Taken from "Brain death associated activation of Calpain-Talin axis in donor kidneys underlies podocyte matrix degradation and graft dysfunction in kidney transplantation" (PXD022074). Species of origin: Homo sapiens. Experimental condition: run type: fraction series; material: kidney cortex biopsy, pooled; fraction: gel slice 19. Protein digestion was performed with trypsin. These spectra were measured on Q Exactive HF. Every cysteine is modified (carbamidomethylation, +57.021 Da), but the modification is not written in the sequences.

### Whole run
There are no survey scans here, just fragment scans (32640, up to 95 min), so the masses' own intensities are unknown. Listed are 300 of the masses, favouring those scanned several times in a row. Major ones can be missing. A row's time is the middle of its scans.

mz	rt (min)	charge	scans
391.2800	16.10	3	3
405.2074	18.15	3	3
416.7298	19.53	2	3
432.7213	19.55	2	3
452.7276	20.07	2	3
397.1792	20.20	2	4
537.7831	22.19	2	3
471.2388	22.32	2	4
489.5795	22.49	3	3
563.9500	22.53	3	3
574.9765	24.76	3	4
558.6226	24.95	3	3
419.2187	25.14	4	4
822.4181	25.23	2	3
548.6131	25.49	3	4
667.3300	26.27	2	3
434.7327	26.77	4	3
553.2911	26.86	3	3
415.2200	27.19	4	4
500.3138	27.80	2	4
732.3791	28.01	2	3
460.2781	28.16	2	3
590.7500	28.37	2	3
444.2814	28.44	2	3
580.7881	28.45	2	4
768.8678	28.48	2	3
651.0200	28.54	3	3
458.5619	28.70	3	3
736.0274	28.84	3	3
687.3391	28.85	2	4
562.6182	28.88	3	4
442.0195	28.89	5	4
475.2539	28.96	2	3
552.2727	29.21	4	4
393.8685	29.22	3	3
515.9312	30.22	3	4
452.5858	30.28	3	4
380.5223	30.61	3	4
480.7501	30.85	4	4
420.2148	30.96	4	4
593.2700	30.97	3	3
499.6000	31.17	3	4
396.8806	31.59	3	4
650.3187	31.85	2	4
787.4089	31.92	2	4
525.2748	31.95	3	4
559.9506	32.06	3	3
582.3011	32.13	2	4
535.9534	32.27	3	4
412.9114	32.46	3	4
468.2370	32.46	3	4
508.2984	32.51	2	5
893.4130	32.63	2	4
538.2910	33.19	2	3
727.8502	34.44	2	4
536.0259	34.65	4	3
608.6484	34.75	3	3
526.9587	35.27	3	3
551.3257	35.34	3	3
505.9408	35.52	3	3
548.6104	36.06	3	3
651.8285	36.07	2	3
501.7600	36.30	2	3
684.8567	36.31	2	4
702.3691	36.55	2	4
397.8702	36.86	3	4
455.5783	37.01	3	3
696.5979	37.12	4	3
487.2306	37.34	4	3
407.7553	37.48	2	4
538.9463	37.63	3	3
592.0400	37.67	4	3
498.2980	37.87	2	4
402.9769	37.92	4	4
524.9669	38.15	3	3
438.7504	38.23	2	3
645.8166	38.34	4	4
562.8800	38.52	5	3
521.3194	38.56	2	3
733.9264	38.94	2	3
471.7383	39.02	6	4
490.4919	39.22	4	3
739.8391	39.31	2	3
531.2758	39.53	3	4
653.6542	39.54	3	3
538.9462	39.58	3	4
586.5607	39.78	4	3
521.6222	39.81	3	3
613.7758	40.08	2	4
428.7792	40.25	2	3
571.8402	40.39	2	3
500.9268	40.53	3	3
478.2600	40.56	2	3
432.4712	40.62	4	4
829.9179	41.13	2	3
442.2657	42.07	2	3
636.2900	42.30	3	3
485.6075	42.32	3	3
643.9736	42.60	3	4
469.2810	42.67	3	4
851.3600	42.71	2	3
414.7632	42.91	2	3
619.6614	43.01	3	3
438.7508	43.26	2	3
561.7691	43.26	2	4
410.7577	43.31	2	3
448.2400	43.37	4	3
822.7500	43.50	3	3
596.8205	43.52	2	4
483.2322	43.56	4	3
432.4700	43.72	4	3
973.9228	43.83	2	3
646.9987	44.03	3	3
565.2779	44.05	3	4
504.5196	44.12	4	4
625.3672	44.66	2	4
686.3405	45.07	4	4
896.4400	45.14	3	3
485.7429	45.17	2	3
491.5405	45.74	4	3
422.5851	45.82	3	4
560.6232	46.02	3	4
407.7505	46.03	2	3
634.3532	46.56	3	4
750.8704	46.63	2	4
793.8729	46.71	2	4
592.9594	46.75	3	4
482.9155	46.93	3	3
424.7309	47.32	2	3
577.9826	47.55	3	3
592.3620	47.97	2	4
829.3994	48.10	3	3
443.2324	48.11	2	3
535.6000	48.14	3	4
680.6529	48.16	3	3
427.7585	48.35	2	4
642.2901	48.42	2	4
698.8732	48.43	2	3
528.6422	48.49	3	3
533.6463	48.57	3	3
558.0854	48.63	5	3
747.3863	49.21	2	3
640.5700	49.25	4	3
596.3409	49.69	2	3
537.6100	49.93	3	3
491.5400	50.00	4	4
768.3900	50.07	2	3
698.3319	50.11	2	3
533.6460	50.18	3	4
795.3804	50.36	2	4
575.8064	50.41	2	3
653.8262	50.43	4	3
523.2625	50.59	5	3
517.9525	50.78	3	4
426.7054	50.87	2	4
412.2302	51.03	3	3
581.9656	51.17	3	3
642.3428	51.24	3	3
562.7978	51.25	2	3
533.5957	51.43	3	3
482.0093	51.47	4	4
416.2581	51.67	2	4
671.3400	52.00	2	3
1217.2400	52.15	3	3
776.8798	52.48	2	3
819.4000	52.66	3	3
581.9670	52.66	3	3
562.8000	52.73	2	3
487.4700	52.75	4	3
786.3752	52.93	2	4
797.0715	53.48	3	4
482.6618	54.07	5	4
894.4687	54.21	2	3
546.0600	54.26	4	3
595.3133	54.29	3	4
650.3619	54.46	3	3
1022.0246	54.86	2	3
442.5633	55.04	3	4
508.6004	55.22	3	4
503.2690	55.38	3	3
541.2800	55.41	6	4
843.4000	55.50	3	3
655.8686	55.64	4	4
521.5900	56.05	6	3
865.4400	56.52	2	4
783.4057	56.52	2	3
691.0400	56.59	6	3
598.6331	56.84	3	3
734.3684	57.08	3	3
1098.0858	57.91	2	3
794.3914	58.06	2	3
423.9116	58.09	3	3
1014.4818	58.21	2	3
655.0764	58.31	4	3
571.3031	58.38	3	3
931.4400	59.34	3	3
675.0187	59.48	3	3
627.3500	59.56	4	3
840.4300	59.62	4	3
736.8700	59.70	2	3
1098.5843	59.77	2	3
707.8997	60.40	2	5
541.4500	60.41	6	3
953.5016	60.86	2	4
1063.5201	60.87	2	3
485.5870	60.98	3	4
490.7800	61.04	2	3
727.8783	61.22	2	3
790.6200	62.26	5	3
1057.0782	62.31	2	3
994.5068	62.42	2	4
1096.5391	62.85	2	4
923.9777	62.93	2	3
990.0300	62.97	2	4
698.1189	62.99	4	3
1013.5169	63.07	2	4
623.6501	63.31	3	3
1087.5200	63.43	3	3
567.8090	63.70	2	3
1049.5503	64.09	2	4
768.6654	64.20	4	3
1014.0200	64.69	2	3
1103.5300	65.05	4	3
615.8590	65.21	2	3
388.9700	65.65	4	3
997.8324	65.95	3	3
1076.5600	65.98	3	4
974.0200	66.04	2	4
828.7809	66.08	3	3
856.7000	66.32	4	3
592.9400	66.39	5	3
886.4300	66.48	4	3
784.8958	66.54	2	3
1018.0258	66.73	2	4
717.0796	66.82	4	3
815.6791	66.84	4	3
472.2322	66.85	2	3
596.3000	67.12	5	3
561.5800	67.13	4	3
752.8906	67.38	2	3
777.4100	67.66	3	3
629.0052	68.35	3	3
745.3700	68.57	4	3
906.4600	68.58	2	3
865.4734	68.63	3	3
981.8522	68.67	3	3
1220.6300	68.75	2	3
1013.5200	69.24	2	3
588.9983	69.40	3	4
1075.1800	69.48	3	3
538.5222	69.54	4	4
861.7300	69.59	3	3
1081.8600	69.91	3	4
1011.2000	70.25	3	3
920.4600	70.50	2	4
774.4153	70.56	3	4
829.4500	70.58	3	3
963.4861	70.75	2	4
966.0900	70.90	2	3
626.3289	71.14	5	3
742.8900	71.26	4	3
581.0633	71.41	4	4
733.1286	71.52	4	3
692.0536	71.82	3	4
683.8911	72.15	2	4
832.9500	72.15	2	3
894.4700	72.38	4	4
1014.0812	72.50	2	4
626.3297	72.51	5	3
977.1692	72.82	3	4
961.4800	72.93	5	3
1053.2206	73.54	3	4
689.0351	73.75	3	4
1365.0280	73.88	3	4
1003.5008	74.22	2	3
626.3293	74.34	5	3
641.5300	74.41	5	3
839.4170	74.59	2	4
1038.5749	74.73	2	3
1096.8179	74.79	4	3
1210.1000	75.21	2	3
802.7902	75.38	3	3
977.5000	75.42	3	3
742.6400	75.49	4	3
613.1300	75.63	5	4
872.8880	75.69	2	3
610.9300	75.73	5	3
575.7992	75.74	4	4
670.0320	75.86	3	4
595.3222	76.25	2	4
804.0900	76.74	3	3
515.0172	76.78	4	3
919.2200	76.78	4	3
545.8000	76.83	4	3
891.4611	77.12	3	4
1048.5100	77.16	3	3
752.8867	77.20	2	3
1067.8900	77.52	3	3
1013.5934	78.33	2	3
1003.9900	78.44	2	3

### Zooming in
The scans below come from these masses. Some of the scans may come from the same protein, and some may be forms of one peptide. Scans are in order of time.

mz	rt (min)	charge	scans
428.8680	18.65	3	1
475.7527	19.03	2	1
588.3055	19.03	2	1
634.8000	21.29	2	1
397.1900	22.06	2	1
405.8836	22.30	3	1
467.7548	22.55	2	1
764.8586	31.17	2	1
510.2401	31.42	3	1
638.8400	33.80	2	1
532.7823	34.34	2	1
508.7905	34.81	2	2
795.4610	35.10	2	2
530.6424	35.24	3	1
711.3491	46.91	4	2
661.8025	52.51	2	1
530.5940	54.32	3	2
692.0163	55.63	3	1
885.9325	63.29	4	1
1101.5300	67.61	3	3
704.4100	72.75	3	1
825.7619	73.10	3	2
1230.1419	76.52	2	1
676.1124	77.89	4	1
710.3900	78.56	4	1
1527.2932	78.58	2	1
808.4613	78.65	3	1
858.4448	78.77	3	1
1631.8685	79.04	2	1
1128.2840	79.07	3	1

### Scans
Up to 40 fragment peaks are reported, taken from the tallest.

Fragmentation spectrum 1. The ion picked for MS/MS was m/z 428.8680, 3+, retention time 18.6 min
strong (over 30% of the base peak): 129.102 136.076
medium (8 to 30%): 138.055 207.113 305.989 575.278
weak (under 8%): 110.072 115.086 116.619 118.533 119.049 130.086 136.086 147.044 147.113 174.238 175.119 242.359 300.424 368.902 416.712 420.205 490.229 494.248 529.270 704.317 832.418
Proposed sequence: YAAM[Oxidation]KEGNQEK 99%
Fragment matches: y(1) (147.113); y(5) (575.278); y(6) (704.317); y(7) (832.418); y(7)^2 (416.712); y(8)^2 (490.229); y(1)-H2O (129.102); y(1)-NH3 (130.086); a(2) (207.113); immonium Y (136.076)

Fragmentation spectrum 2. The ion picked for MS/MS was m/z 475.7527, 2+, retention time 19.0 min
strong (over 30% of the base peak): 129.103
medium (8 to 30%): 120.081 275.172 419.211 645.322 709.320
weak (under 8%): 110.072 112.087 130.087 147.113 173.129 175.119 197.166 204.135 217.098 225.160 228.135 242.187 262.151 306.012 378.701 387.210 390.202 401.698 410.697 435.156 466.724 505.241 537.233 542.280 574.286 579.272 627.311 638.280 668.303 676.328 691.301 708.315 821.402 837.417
Proposed sequence: LKATM[Oxidation]DAGK 99%
Fragment matches: y(1) (147.113); y(2) (204.135); y(3) (275.172); y(4) (390.202); y(5) (537.233); y(6) (638.280); y(7) (709.320); y(8) (837.417); y(8)^2 (419.211); b(2) (242.187); b(6) (676.328); y(1)-H2O (129.103); y(1)-NH3 (130.087); y(6)-CH4SO (574.286); y(7)-CH4SO (645.322); y(7)-H2O (691.301); y(8)-CH4SO^2 (387.210); y(8)-NH3^2 (410.697); b(2)-NH3 (225.160); ATM[Oxidation]D internal (435.156)

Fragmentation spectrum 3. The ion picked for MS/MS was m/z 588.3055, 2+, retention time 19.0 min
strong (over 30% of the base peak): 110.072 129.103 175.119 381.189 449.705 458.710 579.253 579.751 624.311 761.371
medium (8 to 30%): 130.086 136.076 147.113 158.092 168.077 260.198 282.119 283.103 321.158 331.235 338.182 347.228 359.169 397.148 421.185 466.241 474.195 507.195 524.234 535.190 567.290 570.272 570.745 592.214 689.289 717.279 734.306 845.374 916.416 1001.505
Proposed sequence: RSDDNEKALK 99%
Fragment matches: y(1) (147.113); y(2) (260.198); y(3) (331.235); b(3) (359.169); b(4) (474.195); b(6) (717.279); b(7) (845.374); b(8) (916.416); b(8)^2 (458.710); y(1)-H2O (129.103); y(1)-NH3 (130.086); y(9)-H2O (1001.505); b(8)-H2O^2 (449.705); a(6) (689.289)
Probably co-isolated: QGNDHGTQYR (2+), giving y(1) (175.119); y(2) (338.182); y(3) (466.241); y(4) (567.290); y(5) (624.311); y(6) (761.371)

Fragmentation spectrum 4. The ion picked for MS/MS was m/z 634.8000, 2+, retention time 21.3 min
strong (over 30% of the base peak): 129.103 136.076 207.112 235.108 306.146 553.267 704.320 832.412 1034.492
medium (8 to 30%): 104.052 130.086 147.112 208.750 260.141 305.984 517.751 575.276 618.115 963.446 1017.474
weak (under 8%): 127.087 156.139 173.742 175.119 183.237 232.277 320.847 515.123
Against scan 1, this peptide measures about 16.00 Da lighter. The peaks in common include that scan's y(1), y(5), y(6) and y(7).
Proposed sequence: YAAMKEGNQEK 99%
Fragment matches: y(1) (147.112); y(5) (575.276); y(6) (704.320); y(7) (832.412); y(8) (963.446); y(9) (1034.492); y(9)^2 (517.751); y(10)^2 (553.267); b(2) (235.108); b(3) (306.146); y(1)-H2O (129.103); y(1)-NH3 (130.086); y(9)-NH3 (1017.474); a(2) (207.112); MK internal (260.141); immonium M (104.052); immonium Y (136.076)

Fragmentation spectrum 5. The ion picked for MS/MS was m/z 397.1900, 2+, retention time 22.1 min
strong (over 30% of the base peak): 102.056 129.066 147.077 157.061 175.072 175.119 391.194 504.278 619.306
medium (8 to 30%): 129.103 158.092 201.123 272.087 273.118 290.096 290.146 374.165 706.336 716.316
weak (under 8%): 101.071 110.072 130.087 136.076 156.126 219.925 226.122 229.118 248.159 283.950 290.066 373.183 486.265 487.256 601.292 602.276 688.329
Proposed sequence: SSDLTDR 99%
Fragment matches: y(1) (175.119); y(2) (290.146); y(3) (391.194); y(4) (504.278); y(5) (619.306); y(6) (706.336); b(2) (175.072); b(3) (290.096); y(1)-NH3 (158.092); y(2)-NH3 (273.118); y(3)-H2O (373.183); y(3)-NH3 (374.165); y(4)-H2O (486.265); y(4)-NH3 (487.256); y(5)-H2O (601.292); y(5)-NH3 (602.276); y(6)-H2O (688.329); b(2)-H2O (157.061); b(3)-H2O (272.087); a(2) (147.077); DL-CO internal (201.123); DL internal (229.118)

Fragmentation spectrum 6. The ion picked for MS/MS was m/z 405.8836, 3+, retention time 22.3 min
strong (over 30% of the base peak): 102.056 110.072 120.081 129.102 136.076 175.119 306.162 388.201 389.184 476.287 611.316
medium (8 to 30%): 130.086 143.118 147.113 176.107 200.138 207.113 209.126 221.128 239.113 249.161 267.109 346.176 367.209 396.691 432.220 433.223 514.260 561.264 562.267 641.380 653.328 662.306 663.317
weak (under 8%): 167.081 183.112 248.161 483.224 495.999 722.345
Proposed sequence: KAYLEPEHTK 99%
Fragment matches: y(1) (147.113); y(2) (248.161); y(4) (514.260); y(5) (611.316); y(5)^2 (306.162); b(2) (200.138); b(4) (476.287); y(1)-H2O (129.102); y(1)-NH3 (130.086); y(3)-H2O (367.209); y(6)-H2O (722.345); b(2)-NH3 (183.112); b(3)-NH3 (346.176); immonium E (102.056); immonium H (110.072); immonium Y (136.076)

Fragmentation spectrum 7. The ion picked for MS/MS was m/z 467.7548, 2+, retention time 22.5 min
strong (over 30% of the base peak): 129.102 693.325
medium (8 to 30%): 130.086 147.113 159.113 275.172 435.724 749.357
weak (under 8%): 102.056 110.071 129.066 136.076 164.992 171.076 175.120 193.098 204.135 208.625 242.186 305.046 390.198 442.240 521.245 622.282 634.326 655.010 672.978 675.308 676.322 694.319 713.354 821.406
Against scan 2, the neutral mass is about 16.00 Da lighter. The peaks in common include that scan's b(2), y(1), y(2), y(3) and y(4). Moved by the same mass: scan 2's y(5) to 521.245, y(6) to 622.282, y(7) to 693.325.
Proposed sequence: LKATMDAGK 99%
Fragment matches: y(1) (147.113); y(2) (204.135); y(3) (275.172); y(4) (390.198); y(5) (521.245); y(6) (622.282); y(7) (693.325); b(2) (242.186); y(1)-H2O (129.102); y(1)-NH3 (130.086); y(7)-H2O (675.308)

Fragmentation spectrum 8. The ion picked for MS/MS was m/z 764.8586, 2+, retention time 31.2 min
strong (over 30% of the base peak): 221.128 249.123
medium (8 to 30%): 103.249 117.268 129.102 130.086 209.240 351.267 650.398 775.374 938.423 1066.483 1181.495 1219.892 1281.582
Proposed sequence: TFVDQYGQRDDGK 90%
Fragment matches: y(7) (775.374); y(8) (938.423); y(9) (1066.483); y(10) (1181.495); b(2) (249.123); y(1)-H2O (129.102); y(1)-NH3 (130.086); a(2) (221.128)

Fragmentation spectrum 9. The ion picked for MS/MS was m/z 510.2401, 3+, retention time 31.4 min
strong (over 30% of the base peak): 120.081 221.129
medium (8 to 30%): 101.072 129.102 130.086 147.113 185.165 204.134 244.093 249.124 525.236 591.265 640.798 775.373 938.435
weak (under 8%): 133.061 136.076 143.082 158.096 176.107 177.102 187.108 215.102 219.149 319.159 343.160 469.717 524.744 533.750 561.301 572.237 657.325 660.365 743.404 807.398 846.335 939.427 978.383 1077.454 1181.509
Same neutral mass as scan 8, at another charge and at about the same time. Shared peaks include scan 8's b(2), y(7), y(8) and y(10).
Proposed sequence: TFVDQYGQRDDGK 99%
Fragment matches: y(1) (147.113); y(2) (204.134); y(3) (319.159); y(7) (775.373); y(8) (938.435); y(8)^2 (469.717); y(9)^2 (533.750); y(10) (1181.509); y(10)^2 (591.265); y(11)^2 (640.798); b(2) (249.124); b(8) (939.427); y(1)-H2O (129.102); y(1)-NH3 (130.086); y(2)-NH3 (187.108); y(9)-H2O^2 (524.744); y(9)-NH3^2 (525.236); a(2) (221.129); VD internal (215.102); DQ internal (244.093); VDQ internal (343.160); immonium Q (101.072); immonium F (120.081); immonium Y (136.076)

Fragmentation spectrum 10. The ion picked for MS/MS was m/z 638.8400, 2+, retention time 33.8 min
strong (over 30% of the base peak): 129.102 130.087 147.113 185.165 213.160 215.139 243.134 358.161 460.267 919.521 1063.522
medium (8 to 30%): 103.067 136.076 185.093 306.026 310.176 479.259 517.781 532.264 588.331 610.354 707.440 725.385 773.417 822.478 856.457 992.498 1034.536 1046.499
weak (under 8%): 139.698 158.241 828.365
Proposed sequence: LEDPDGKVLYK 99%
Fragment matches: y(1) (147.113); y(2) (310.176); y(6) (707.440); y(7) (822.478); y(8) (919.521); y(8)^2 (460.267); y(9)^2 (517.781); b(2) (243.134); b(3) (358.161); y(1)-H2O (129.102); y(1)-NH3 (130.087); a(2) (215.139); VL-CO internal (185.165); VL internal (213.160); PDGKVL internal (610.354); immonium Y (136.076)

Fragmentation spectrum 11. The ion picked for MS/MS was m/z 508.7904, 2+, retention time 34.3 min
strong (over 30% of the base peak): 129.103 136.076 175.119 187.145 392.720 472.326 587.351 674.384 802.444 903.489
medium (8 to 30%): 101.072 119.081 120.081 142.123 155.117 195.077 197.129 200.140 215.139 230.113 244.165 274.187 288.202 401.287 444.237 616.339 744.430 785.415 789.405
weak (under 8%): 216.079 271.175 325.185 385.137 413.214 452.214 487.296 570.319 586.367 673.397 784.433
Proposed sequence: LTENLSALR 90%
Fragment matches: y(1) (175.119); y(2) (288.202); y(6) (673.397); y(7) (802.444); y(8) (903.489); b(2) (215.139); y(2)-NH3 (271.175); y(7)-H2O (784.433); y(7)-NH3 (785.415); y(7)-H2O^2 (392.720); b(2)-H2O (197.129); a(2) (187.145)

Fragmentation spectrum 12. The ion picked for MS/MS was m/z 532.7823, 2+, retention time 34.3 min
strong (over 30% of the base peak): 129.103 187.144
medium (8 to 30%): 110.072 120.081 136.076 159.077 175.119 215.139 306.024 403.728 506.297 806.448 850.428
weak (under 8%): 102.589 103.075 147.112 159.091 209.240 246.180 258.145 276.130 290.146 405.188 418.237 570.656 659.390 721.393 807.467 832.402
Proposed sequence: TLETNPYVK 75%
Fragment matches: y(1) (147.112); y(2) (246.180); y(4) (506.297); y(6) (721.393); y(7) (850.428); b(2) (215.139); y(1)-H2O (129.103); a(2) (187.144); immonium Y (136.076)

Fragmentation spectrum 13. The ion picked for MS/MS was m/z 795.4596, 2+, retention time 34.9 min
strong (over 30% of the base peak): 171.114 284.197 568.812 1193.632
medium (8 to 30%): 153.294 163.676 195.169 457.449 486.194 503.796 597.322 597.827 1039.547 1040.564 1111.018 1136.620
Proposed sequence: AVLLGPPGAGKGTQAPR 90%
Fragment matches: y(11) (1039.547); y(12) (1136.620); y(12)^2 (568.812); y(13) (1193.632); y(13)^2 (597.322); b(2) (171.114); b(3) (284.197); y(13)^2 iso1 (597.827)

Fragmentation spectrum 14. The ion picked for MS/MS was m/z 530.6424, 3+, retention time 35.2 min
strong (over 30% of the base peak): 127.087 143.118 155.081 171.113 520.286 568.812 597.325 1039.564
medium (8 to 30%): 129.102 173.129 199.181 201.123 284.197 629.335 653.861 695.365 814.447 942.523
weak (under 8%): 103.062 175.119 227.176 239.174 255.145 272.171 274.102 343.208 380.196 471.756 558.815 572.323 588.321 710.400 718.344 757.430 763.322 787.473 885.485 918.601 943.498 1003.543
The same neutral mass as scan 13, in a different charge state and at about the same time. Shared peaks include that scan's b(2), b(3), y(11), y(12)^2 and y(13)^2.
Proposed sequence: AVLLGPPGAGKGTQAPR 99%
Fragment matches: y(1) (175.119); y(2) (272.171); y(3) (343.208); y(5) (572.323); y(6) (629.335); y(7) (757.430); y(8) (814.447); y(9) (885.485); y(10) (942.523); y(10)^2 (471.756); y(11) (1039.564); y(11)^2 (520.286); y(12)^2 (568.812); y(13)^2 (597.325); y(14)^2 (653.861); y(15)^2 (710.400); b(2) (171.113); b(3) (284.197); y(2)-NH3 (255.145); y(13)-H2O^2 (588.321); a(2) (143.118); GP-CO internal (127.087); GP internal (155.081); LL-CO internal (199.181); LL internal (227.176); PPGAG internal (380.196)

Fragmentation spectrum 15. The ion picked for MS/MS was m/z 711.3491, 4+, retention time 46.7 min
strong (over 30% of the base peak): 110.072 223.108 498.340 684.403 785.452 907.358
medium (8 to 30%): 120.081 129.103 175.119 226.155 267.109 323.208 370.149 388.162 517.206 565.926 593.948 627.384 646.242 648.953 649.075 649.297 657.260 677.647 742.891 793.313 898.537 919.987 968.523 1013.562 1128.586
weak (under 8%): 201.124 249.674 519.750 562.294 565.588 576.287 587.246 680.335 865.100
Proposed sequence: SYHEEFNPPKEPMKDDITGEPLIR 99%
Fragment matches: y(1) (175.119); y(4) (498.340); y(4)^2 (249.674); y(5) (627.384); y(6) (684.403); y(7) (785.452); y(8) (898.537); y(9) (1013.562); y(10) (1128.586); y(13)^2 (742.891); y(16)^2 (919.987); y(17)^2 (968.523); b(3) (388.162); b(4) (517.206); b(5) (646.242); b(6) (793.313); b(7) (907.358); b(16)^3 (648.953); b(3)-H2O (370.149); a(2) (223.108); PK internal (226.155); HE internal (267.109); PPK internal (323.208); PMKDD internal (587.246); immonium H (110.072); immonium F (120.081)

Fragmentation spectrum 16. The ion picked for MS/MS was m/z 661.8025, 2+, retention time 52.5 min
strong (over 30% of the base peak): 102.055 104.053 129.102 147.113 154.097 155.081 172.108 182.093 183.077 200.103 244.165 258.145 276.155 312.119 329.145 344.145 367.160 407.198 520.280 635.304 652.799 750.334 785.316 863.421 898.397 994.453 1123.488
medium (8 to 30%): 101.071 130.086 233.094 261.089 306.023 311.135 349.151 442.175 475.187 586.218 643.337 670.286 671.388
Proposed sequence: QAEMLDDLMEK 99%
Fragment matches: y(1) (147.113); y(2) (276.155); y(3) (407.198); y(4) (520.280); y(5) (635.304); y(6) (750.334); y(7) (863.421); y(8) (994.453); b(2) (200.103); b(3) (329.145); y(1)-H2O (129.102); y(1)-NH3 (130.086); y(2)-H2O (258.145); y(6)-NH3^2 (367.160); b(2)-H2O (182.093); b(2)-NH3 (183.077); b(3)-H2O (311.135); b(3)-NH3 (312.119); b(4)-H2O (442.175); b(6)-H2O (670.286); b(7)-H2O (785.316); b(8)-H2O (898.397); a(1) (101.071); a(2) (172.108); precursor-H2O^2 (652.799); EM-CO internal (233.094); EM internal (261.089); LDD internal (344.145); MLDD internal (475.187); immonium E (102.055); immonium M (104.053)

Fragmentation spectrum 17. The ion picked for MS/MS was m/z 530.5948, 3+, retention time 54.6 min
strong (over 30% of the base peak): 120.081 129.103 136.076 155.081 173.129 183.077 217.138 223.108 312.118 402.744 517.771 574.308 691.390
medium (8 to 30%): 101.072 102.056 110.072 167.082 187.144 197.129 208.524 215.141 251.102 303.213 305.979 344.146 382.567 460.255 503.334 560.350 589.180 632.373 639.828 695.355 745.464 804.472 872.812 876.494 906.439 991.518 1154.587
Proposed sequence: [Gln->pyro-Glu]-QAEMLDDLMEKRK 99%
Fragment matches: y(2) (303.213); y(4) (560.350); y(5) (691.390); y(6) (804.472); y(6)^2 (402.744); y(7)^2 (460.255); y(8)^2 (517.771); y(9)^2 (574.308); y(10)^2 (639.828); b(2) (183.077); b(3) (312.118); y(1)-H2O (129.103); y(11)-H2O^2 (695.355); a(2) (155.081); LDD internal (344.146); immonium Q (101.072); immonium E (102.056)

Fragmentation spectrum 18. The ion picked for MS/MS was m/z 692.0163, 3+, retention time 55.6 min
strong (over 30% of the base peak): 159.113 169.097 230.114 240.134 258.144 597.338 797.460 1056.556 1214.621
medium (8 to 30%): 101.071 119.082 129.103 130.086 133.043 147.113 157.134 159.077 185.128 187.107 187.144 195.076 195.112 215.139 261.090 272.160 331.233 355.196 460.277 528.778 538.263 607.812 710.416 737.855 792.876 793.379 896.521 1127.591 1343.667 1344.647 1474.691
Proposed sequence: VSALTQMESACVSIHEALK 99%
Fragment matches: y(1) (147.113); y(3) (331.233); y(4) (460.277); y(5) (597.338); y(6) (710.416); y(7) (797.460); y(8) (896.521); y(9) (1056.556); y(9)^2 (528.778); y(10) (1127.591); y(11) (1214.621); y(11)^2 (607.812); y(12) (1343.667); y(13) (1474.691); y(13)^2 (737.855); b(2) (187.107); b(3) (258.144); y(1)-H2O (129.103); y(1)-NH3 (130.086); y(14)-H2O^2 (792.876); y(14)-NH3^2 (793.379); b(2)-H2O (169.097); b(3)-H2O (240.134); a(2) (159.113); AL-CO internal (157.134); SA internal (159.077); AL internal (185.128); LT-CO internal (187.144); LT internal (215.139); TQ internal (230.114); ME internal (261.090); SAL internal (272.160); immonium Q (101.071); immonium C(cam) (133.043)

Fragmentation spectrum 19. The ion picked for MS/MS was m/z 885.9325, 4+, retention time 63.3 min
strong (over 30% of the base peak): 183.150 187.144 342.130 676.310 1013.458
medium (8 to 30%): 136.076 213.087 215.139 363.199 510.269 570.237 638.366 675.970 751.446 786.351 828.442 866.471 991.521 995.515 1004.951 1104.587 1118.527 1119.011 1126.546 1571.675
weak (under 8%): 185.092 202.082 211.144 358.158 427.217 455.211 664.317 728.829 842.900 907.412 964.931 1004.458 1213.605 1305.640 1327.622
Proposed sequence: TLQKLDEYLNSPLPDEIDENSMEDIKFSTR 99%
Fragment matches: y(3) (363.199); y(4) (510.269); y(5) (638.366); y(6) (751.446); y(7) (866.471); y(8) (995.515); y(9) (1126.546); y(10) (1213.605); y(11) (1327.622); y(11)^2 (664.317); y(12)^2 (728.829); y(13) (1571.675); y(13)^2 (786.351); y(14)^2 (842.900); y(15)^2 (907.412); y(16)^2 (964.931); y(17)^2 (1013.458); y(17)^3 (675.970); y(19)^2 (1118.527); b(2) (215.139); b(7) (828.442); b(8) (991.521); b(9) (1104.587); y(17)-H2O^2 (1004.458); y(17)-NH3^2 (1004.951); a(2) (187.144); PL-CO internal (183.150); SP internal (185.092); NS internal (202.082); PL internal (211.144); PD internal (213.087); PDE internal (342.130); LDE internal (358.158); LPDE internal (455.211); PDEID internal (570.237); immonium Y (136.076); y(17)^3 iso1 (676.310)

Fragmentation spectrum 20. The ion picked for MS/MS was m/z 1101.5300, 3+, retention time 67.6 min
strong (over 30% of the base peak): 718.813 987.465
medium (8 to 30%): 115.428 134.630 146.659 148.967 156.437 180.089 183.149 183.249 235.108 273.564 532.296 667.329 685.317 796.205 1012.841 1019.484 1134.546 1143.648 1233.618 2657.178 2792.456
Proposed sequence: YAGGTNDKGIGMGMTVPISFAVFPNEDGSLQK at M+1 30%; else YAGGTN[Deamidated]DKGIGMGMTVPISFAVFPNEDGSLQK 30%
Either deamidation, or the instrument picked a heavier isotope.
Fragment matches (top candidate): y(9) (987.465); y(10) (1134.546); y(11) (1233.618); b(2) (235.108); b(15)-H2O^2 (718.813)

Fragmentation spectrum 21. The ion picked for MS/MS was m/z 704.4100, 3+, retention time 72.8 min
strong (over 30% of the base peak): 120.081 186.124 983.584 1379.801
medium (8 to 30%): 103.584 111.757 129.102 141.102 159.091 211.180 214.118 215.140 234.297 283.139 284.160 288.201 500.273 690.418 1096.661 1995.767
Proposed sequence: NVSVFLAPSVLPLLEDKLR at M+1 90%
Fragment matches: y(2) (288.201); y(8) (983.584); y(9) (1096.661); y(12) (1379.801); y(12)^2 (690.418); b(2) (214.118); b(3)-H2O (283.139); a(2) (186.124); PSV internal (284.160); immonium F (120.081)

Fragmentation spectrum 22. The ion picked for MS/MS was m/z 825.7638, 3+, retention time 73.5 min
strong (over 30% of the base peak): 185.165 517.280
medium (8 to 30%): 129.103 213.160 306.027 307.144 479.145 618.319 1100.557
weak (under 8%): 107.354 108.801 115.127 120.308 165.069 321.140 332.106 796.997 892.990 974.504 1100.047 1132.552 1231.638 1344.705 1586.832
Proposed sequence: LVSDEM[Oxidation]VVELIEKNLETPLCK 90%
Fragment matches: y(2) (307.144); y(4) (517.280); y(5) (618.319); y(8) (974.504); y(10) (1231.638); y(11) (1344.705); y(13) (1586.832); y(15)^2 (892.990); b(2) (213.160); y(1)-H2O (129.103); a(2) (185.165); SDEM[Oxidation] internal (479.145)

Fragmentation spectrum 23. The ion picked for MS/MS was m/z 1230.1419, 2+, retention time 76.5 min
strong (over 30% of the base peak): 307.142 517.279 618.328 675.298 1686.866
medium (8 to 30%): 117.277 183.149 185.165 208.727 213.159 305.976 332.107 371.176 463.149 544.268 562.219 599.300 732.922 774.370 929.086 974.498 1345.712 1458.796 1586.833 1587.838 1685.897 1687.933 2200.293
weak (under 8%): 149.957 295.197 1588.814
Relative to scan 22, the neutral mass is about 16.00 Da lighter. The peaks in common include that scan's b(2), y(2), y(4), y(5), y(8) and y(13).
Proposed sequence: LVSDEMVVELIEKNLETPLCK 90%
Fragment matches: y(2) (307.142); y(4) (517.279); y(5) (618.328); y(8) (974.498); y(13) (1586.833); y(14) (1685.897); b(2) (213.159); b(5) (544.268); b(6) (675.298); b(7) (774.370); a(2) (185.165); SDE internal (332.107); PLC internal (371.176); SDEM internal (463.149)

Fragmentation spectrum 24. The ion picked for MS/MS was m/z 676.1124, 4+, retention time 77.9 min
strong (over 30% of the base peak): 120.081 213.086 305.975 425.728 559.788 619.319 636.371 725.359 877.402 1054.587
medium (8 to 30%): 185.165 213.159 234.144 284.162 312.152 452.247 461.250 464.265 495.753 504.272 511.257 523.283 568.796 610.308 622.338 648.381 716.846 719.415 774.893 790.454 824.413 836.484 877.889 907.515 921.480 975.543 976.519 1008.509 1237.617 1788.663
Proposed sequence: RGIHSAIDASQTPDVVFASILAAFSK 99%
Fragment matches: y(2) (234.144); y(4) (452.247); y(5) (523.283); y(6) (636.371); y(8) (836.484); y(9) (907.515); y(10) (1054.587); b(4) (464.265); b(6) (622.338); b(8)^2 (425.728); b(9) (921.480); b(9)^2 (461.250); b(10) (1008.509); b(11)^2 (568.796); b(12) (1237.617); b(12)^2 (619.319); b(14)^2 (725.359); b(15)^2 (774.893); b(16)^2 (824.413); b(10)-H2O^2 (495.753); b(11)-H2O^2 (559.788); b(12)-H2O^2 (610.308); b(14)-NH3^2 (716.846); PD internal (213.086); PDV internal (312.152); immonium F (120.081)

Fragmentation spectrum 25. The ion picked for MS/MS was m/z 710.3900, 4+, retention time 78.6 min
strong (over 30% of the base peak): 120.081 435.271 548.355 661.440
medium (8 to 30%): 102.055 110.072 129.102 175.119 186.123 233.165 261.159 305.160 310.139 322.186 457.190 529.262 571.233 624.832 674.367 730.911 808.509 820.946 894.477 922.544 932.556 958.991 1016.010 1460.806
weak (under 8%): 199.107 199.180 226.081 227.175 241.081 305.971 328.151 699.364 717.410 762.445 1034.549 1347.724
Proposed sequence: DDGKIGIVELAHVLPTEENFLLLFR 99%
Fragment matches: y(1) (175.119); y(2) (322.186); y(3) (435.271); y(4) (548.355); y(5) (661.440); y(6) (808.509); y(7) (922.544); b(5) (529.262); b(7) (699.364); b(12)^2 (624.832); b(13) (1347.724); b(13)^2 (674.367); b(14) (1460.806); b(14)^2 (730.911); b(17)^2 (894.477); b(18)^2 (958.991); b(19)^2 (1016.010); y(2)-NH3 (305.160); b(16)-H2O^2 (820.946); GK internal (186.123); PT internal (199.107); LL-CO internal (199.180); LL internal (227.175); FL-CO internal (233.165); FL internal (261.159); PTE-H2O internal (310.139); PTE internal (328.151); PTEE internal (457.190); PTEEN internal (571.233); immonium E (102.055); immonium H (110.072); immonium F (120.081)

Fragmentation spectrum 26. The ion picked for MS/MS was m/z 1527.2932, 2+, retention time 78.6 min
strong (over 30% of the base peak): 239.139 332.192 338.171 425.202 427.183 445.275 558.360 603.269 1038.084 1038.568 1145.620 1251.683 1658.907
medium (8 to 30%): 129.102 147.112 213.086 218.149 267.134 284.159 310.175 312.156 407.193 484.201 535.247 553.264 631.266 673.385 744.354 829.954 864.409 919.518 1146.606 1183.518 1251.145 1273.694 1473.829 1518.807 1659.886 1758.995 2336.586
Proposed sequence: unassigned

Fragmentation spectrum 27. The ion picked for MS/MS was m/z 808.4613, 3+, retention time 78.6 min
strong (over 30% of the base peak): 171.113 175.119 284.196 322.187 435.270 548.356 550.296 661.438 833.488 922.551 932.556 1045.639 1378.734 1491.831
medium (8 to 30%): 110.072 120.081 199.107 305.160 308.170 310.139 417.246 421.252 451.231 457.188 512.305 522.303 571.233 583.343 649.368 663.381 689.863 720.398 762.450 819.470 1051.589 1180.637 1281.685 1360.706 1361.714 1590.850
Relative to scan 25, this peptide measures about 415.17 Da lighter. Recurring here: scan 25's y(1), y(2), y(3), y(4), y(5) and y(7). Moved by the same mass, divided by the ion's charge: that scan's b(7) to 284.196 (b(3) here), b(12)^2 to 417.246 (b(8)^2 here), b(13) to 932.556 (b(9) here), b(14) to 1045.639 (b(10) here).
Proposed sequence: IGIVELAHVLPTEENFLLLFR 99%
Fragment matches: y(1) (175.119); y(2) (322.187); y(3) (435.270); y(4) (548.356); y(5) (661.438); y(7) (922.551); y(8) (1051.589); y(9) (1180.637); y(10) (1281.685); y(11) (1378.734); y(12) (1491.831); b(2) (171.113); b(3) (284.196); b(5) (512.305); b(8) (833.488); b(8)^2 (417.246); b(9) (932.556); b(10) (1045.639); y(2)-NH3 (305.160); y(11)-NH3 (1361.714); PT internal (199.107); AHV internal (308.170); LAHV internal (421.252); ELAH internal (451.231); PTEEN internal (571.233); immonium H (110.072); immonium F (120.081)

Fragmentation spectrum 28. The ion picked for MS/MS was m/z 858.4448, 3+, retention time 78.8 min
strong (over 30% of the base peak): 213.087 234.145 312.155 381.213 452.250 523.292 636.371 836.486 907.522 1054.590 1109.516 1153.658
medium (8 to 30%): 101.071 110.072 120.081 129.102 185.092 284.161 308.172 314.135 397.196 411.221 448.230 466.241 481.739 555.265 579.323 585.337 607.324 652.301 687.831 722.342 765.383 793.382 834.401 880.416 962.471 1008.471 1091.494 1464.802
Proposed sequence: none found

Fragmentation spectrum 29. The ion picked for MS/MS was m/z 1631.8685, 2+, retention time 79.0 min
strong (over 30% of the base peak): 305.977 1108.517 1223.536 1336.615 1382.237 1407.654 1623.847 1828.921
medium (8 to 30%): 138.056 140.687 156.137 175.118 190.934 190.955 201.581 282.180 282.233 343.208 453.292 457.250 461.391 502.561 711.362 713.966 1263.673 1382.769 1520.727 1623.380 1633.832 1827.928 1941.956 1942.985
Proposed sequence: DLGGSAPLAIGLSVALGHLLAIDYTGCGINPAR 90%
Fragment matches: y(1) (175.118); y(3) (343.208); y(4) (457.250); y(10) (1108.517); y(11) (1223.536); y(12) (1336.615); y(13) (1407.654); y(14) (1520.727); y(15) (1633.832); y(17) (1827.928); b(8) (711.362); APL internal (282.180)

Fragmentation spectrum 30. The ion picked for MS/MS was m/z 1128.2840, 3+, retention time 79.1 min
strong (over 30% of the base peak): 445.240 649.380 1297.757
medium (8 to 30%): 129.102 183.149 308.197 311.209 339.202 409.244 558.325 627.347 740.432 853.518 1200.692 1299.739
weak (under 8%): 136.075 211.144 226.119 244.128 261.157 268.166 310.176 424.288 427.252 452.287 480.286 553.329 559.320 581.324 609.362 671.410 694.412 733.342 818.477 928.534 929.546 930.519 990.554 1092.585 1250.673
Proposed sequence: AGPILELEQWIDKYTSQLPPLTAFILPSGGK 90%
Fragment matches: y(3) (261.157); y(5) (445.240); y(6) (558.325); y(7) (671.410); y(8) (818.477); y(10) (990.554); y(12) (1200.692); y(13) (1297.757); y(13)^2 (649.380); b(3) (226.119); b(4) (339.202); b(5) (452.287); b(6) (581.324); b(7) (694.412); b(11) (1250.673); y(1)-H2O (129.102); y(3)-NH3 (244.128); a(4) (311.209); PI-CO internal (183.149); PI internal (211.144); GPI internal (268.166); LPP internal (308.197); PPLT internal (409.244); PPLTAF internal (627.347); immonium Y (136.075)

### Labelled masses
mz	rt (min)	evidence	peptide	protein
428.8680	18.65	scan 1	YAAM[Oxidation]KEGNQEK	MMAB
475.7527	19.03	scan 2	LKATM[Oxidation]DAGK	AK2
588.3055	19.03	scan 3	RSDDNEKALK	AK2
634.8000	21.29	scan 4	YAAMKEGNQEK	MMAB
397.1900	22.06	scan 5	SSDLTDR	AQP1
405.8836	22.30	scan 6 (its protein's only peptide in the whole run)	KAYLEPEHTK	MOB2 (rests on one peptide)
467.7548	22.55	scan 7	LKATMDAGK	AK2
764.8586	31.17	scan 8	TFVDQYGQRDDGK	CALB1
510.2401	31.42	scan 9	TFVDQYGQRDDGK	CALB1
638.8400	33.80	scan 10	LEDPDGKVLYK	TMED7 (or a close relative)
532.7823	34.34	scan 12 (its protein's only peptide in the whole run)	TLETNPYVK (uncertain)	ATP23, if the peptide is right (rests on one peptide)
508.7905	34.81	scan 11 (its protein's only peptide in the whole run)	LTENLSALR	BICD2 (rests on one peptide)
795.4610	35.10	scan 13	AVLLGPPGAGKGTQAPR	AK2
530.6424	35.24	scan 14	AVLLGPPGAGKGTQAPR	AK2
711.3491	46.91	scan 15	SYHEEFNPPKEPMKDDITGEPLIR	AK2
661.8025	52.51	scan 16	QAEMLDDLMEK	AK2
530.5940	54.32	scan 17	[Gln->pyro-Glu]-QAEMLDDLMEKRK	AK2
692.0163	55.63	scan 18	VSALTQMESACVSIHEALK	TMED7 (or a close relative)
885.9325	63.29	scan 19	TLQKLDEYLNSPLPDEIDENSMEDIKFSTR	CLIC4
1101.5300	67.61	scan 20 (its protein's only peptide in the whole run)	YAGGTNDKGIGMGMTVPISFAVFPNEDGSLQK at M+1 (only a guess)	HEBP1, if the peptide is right (rests on one peptide)
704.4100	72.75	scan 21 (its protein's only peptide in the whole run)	NVSVFLAPSVLPLLEDKLR at M+1	ANTKMT (rests on one peptide)
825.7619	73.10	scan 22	LVSDEM[Oxidation]VVELIEKNLETPLCK	AK2
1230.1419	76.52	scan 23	LVSDEMVVELIEKNLETPLCK	AK2
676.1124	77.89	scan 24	RGIHSAIDASQTPDVVFASILAAFSK	AK2
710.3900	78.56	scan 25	DDGKIGIVELAHVLPTEENFLLLFR	CALB1
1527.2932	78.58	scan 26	unlabelled	-
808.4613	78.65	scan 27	IGIVELAHVLPTEENFLLLFR	CALB1
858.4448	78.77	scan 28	unlabelled	-
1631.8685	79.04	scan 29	DLGGSAPLAIGLSVALGHLLAIDYTGCGINPAR	AQP1
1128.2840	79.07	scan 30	AGPILELEQWIDKYTSQLPPLTAFILPSGGK	MMAB

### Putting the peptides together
- Scans 1, 4 and 30: 2 peptides of Corrinoid adenosyltransferase MMAB (MMAB, Q96EY8). These scans cover residues 147-177 and 226-236 of its 250 residues.
- Scans 2, 3, 7, 13, 14, 15, 16, 17, 22, 23 and 24: 8 peptides of Adenylate kinase 2, mitochondrial (AK2, P54819). These scans cover residues 18-34, 64-93, 107-119, 151-184 and 204-229 of its 239 residues.
- Scans 5 and 29: 2 peptides of Aquaporin-1 (AQP1, P29972). These scans cover residues 163-195 and 235-241 of its 269 residues.
- Scans 8, 9, 25 and 27: 3 peptides of Calbindin (CALB1, P05937). These scans cover residues 60-93 of its 261 residues.
- Scans 10 and 18: 2 peptides of Transmembrane emp24 domain-containing protein 7 (TMED7, Q9Y3B3). These scans cover residues 77-87 and 141-159 of its 224 residues. Each could also come from a close relative.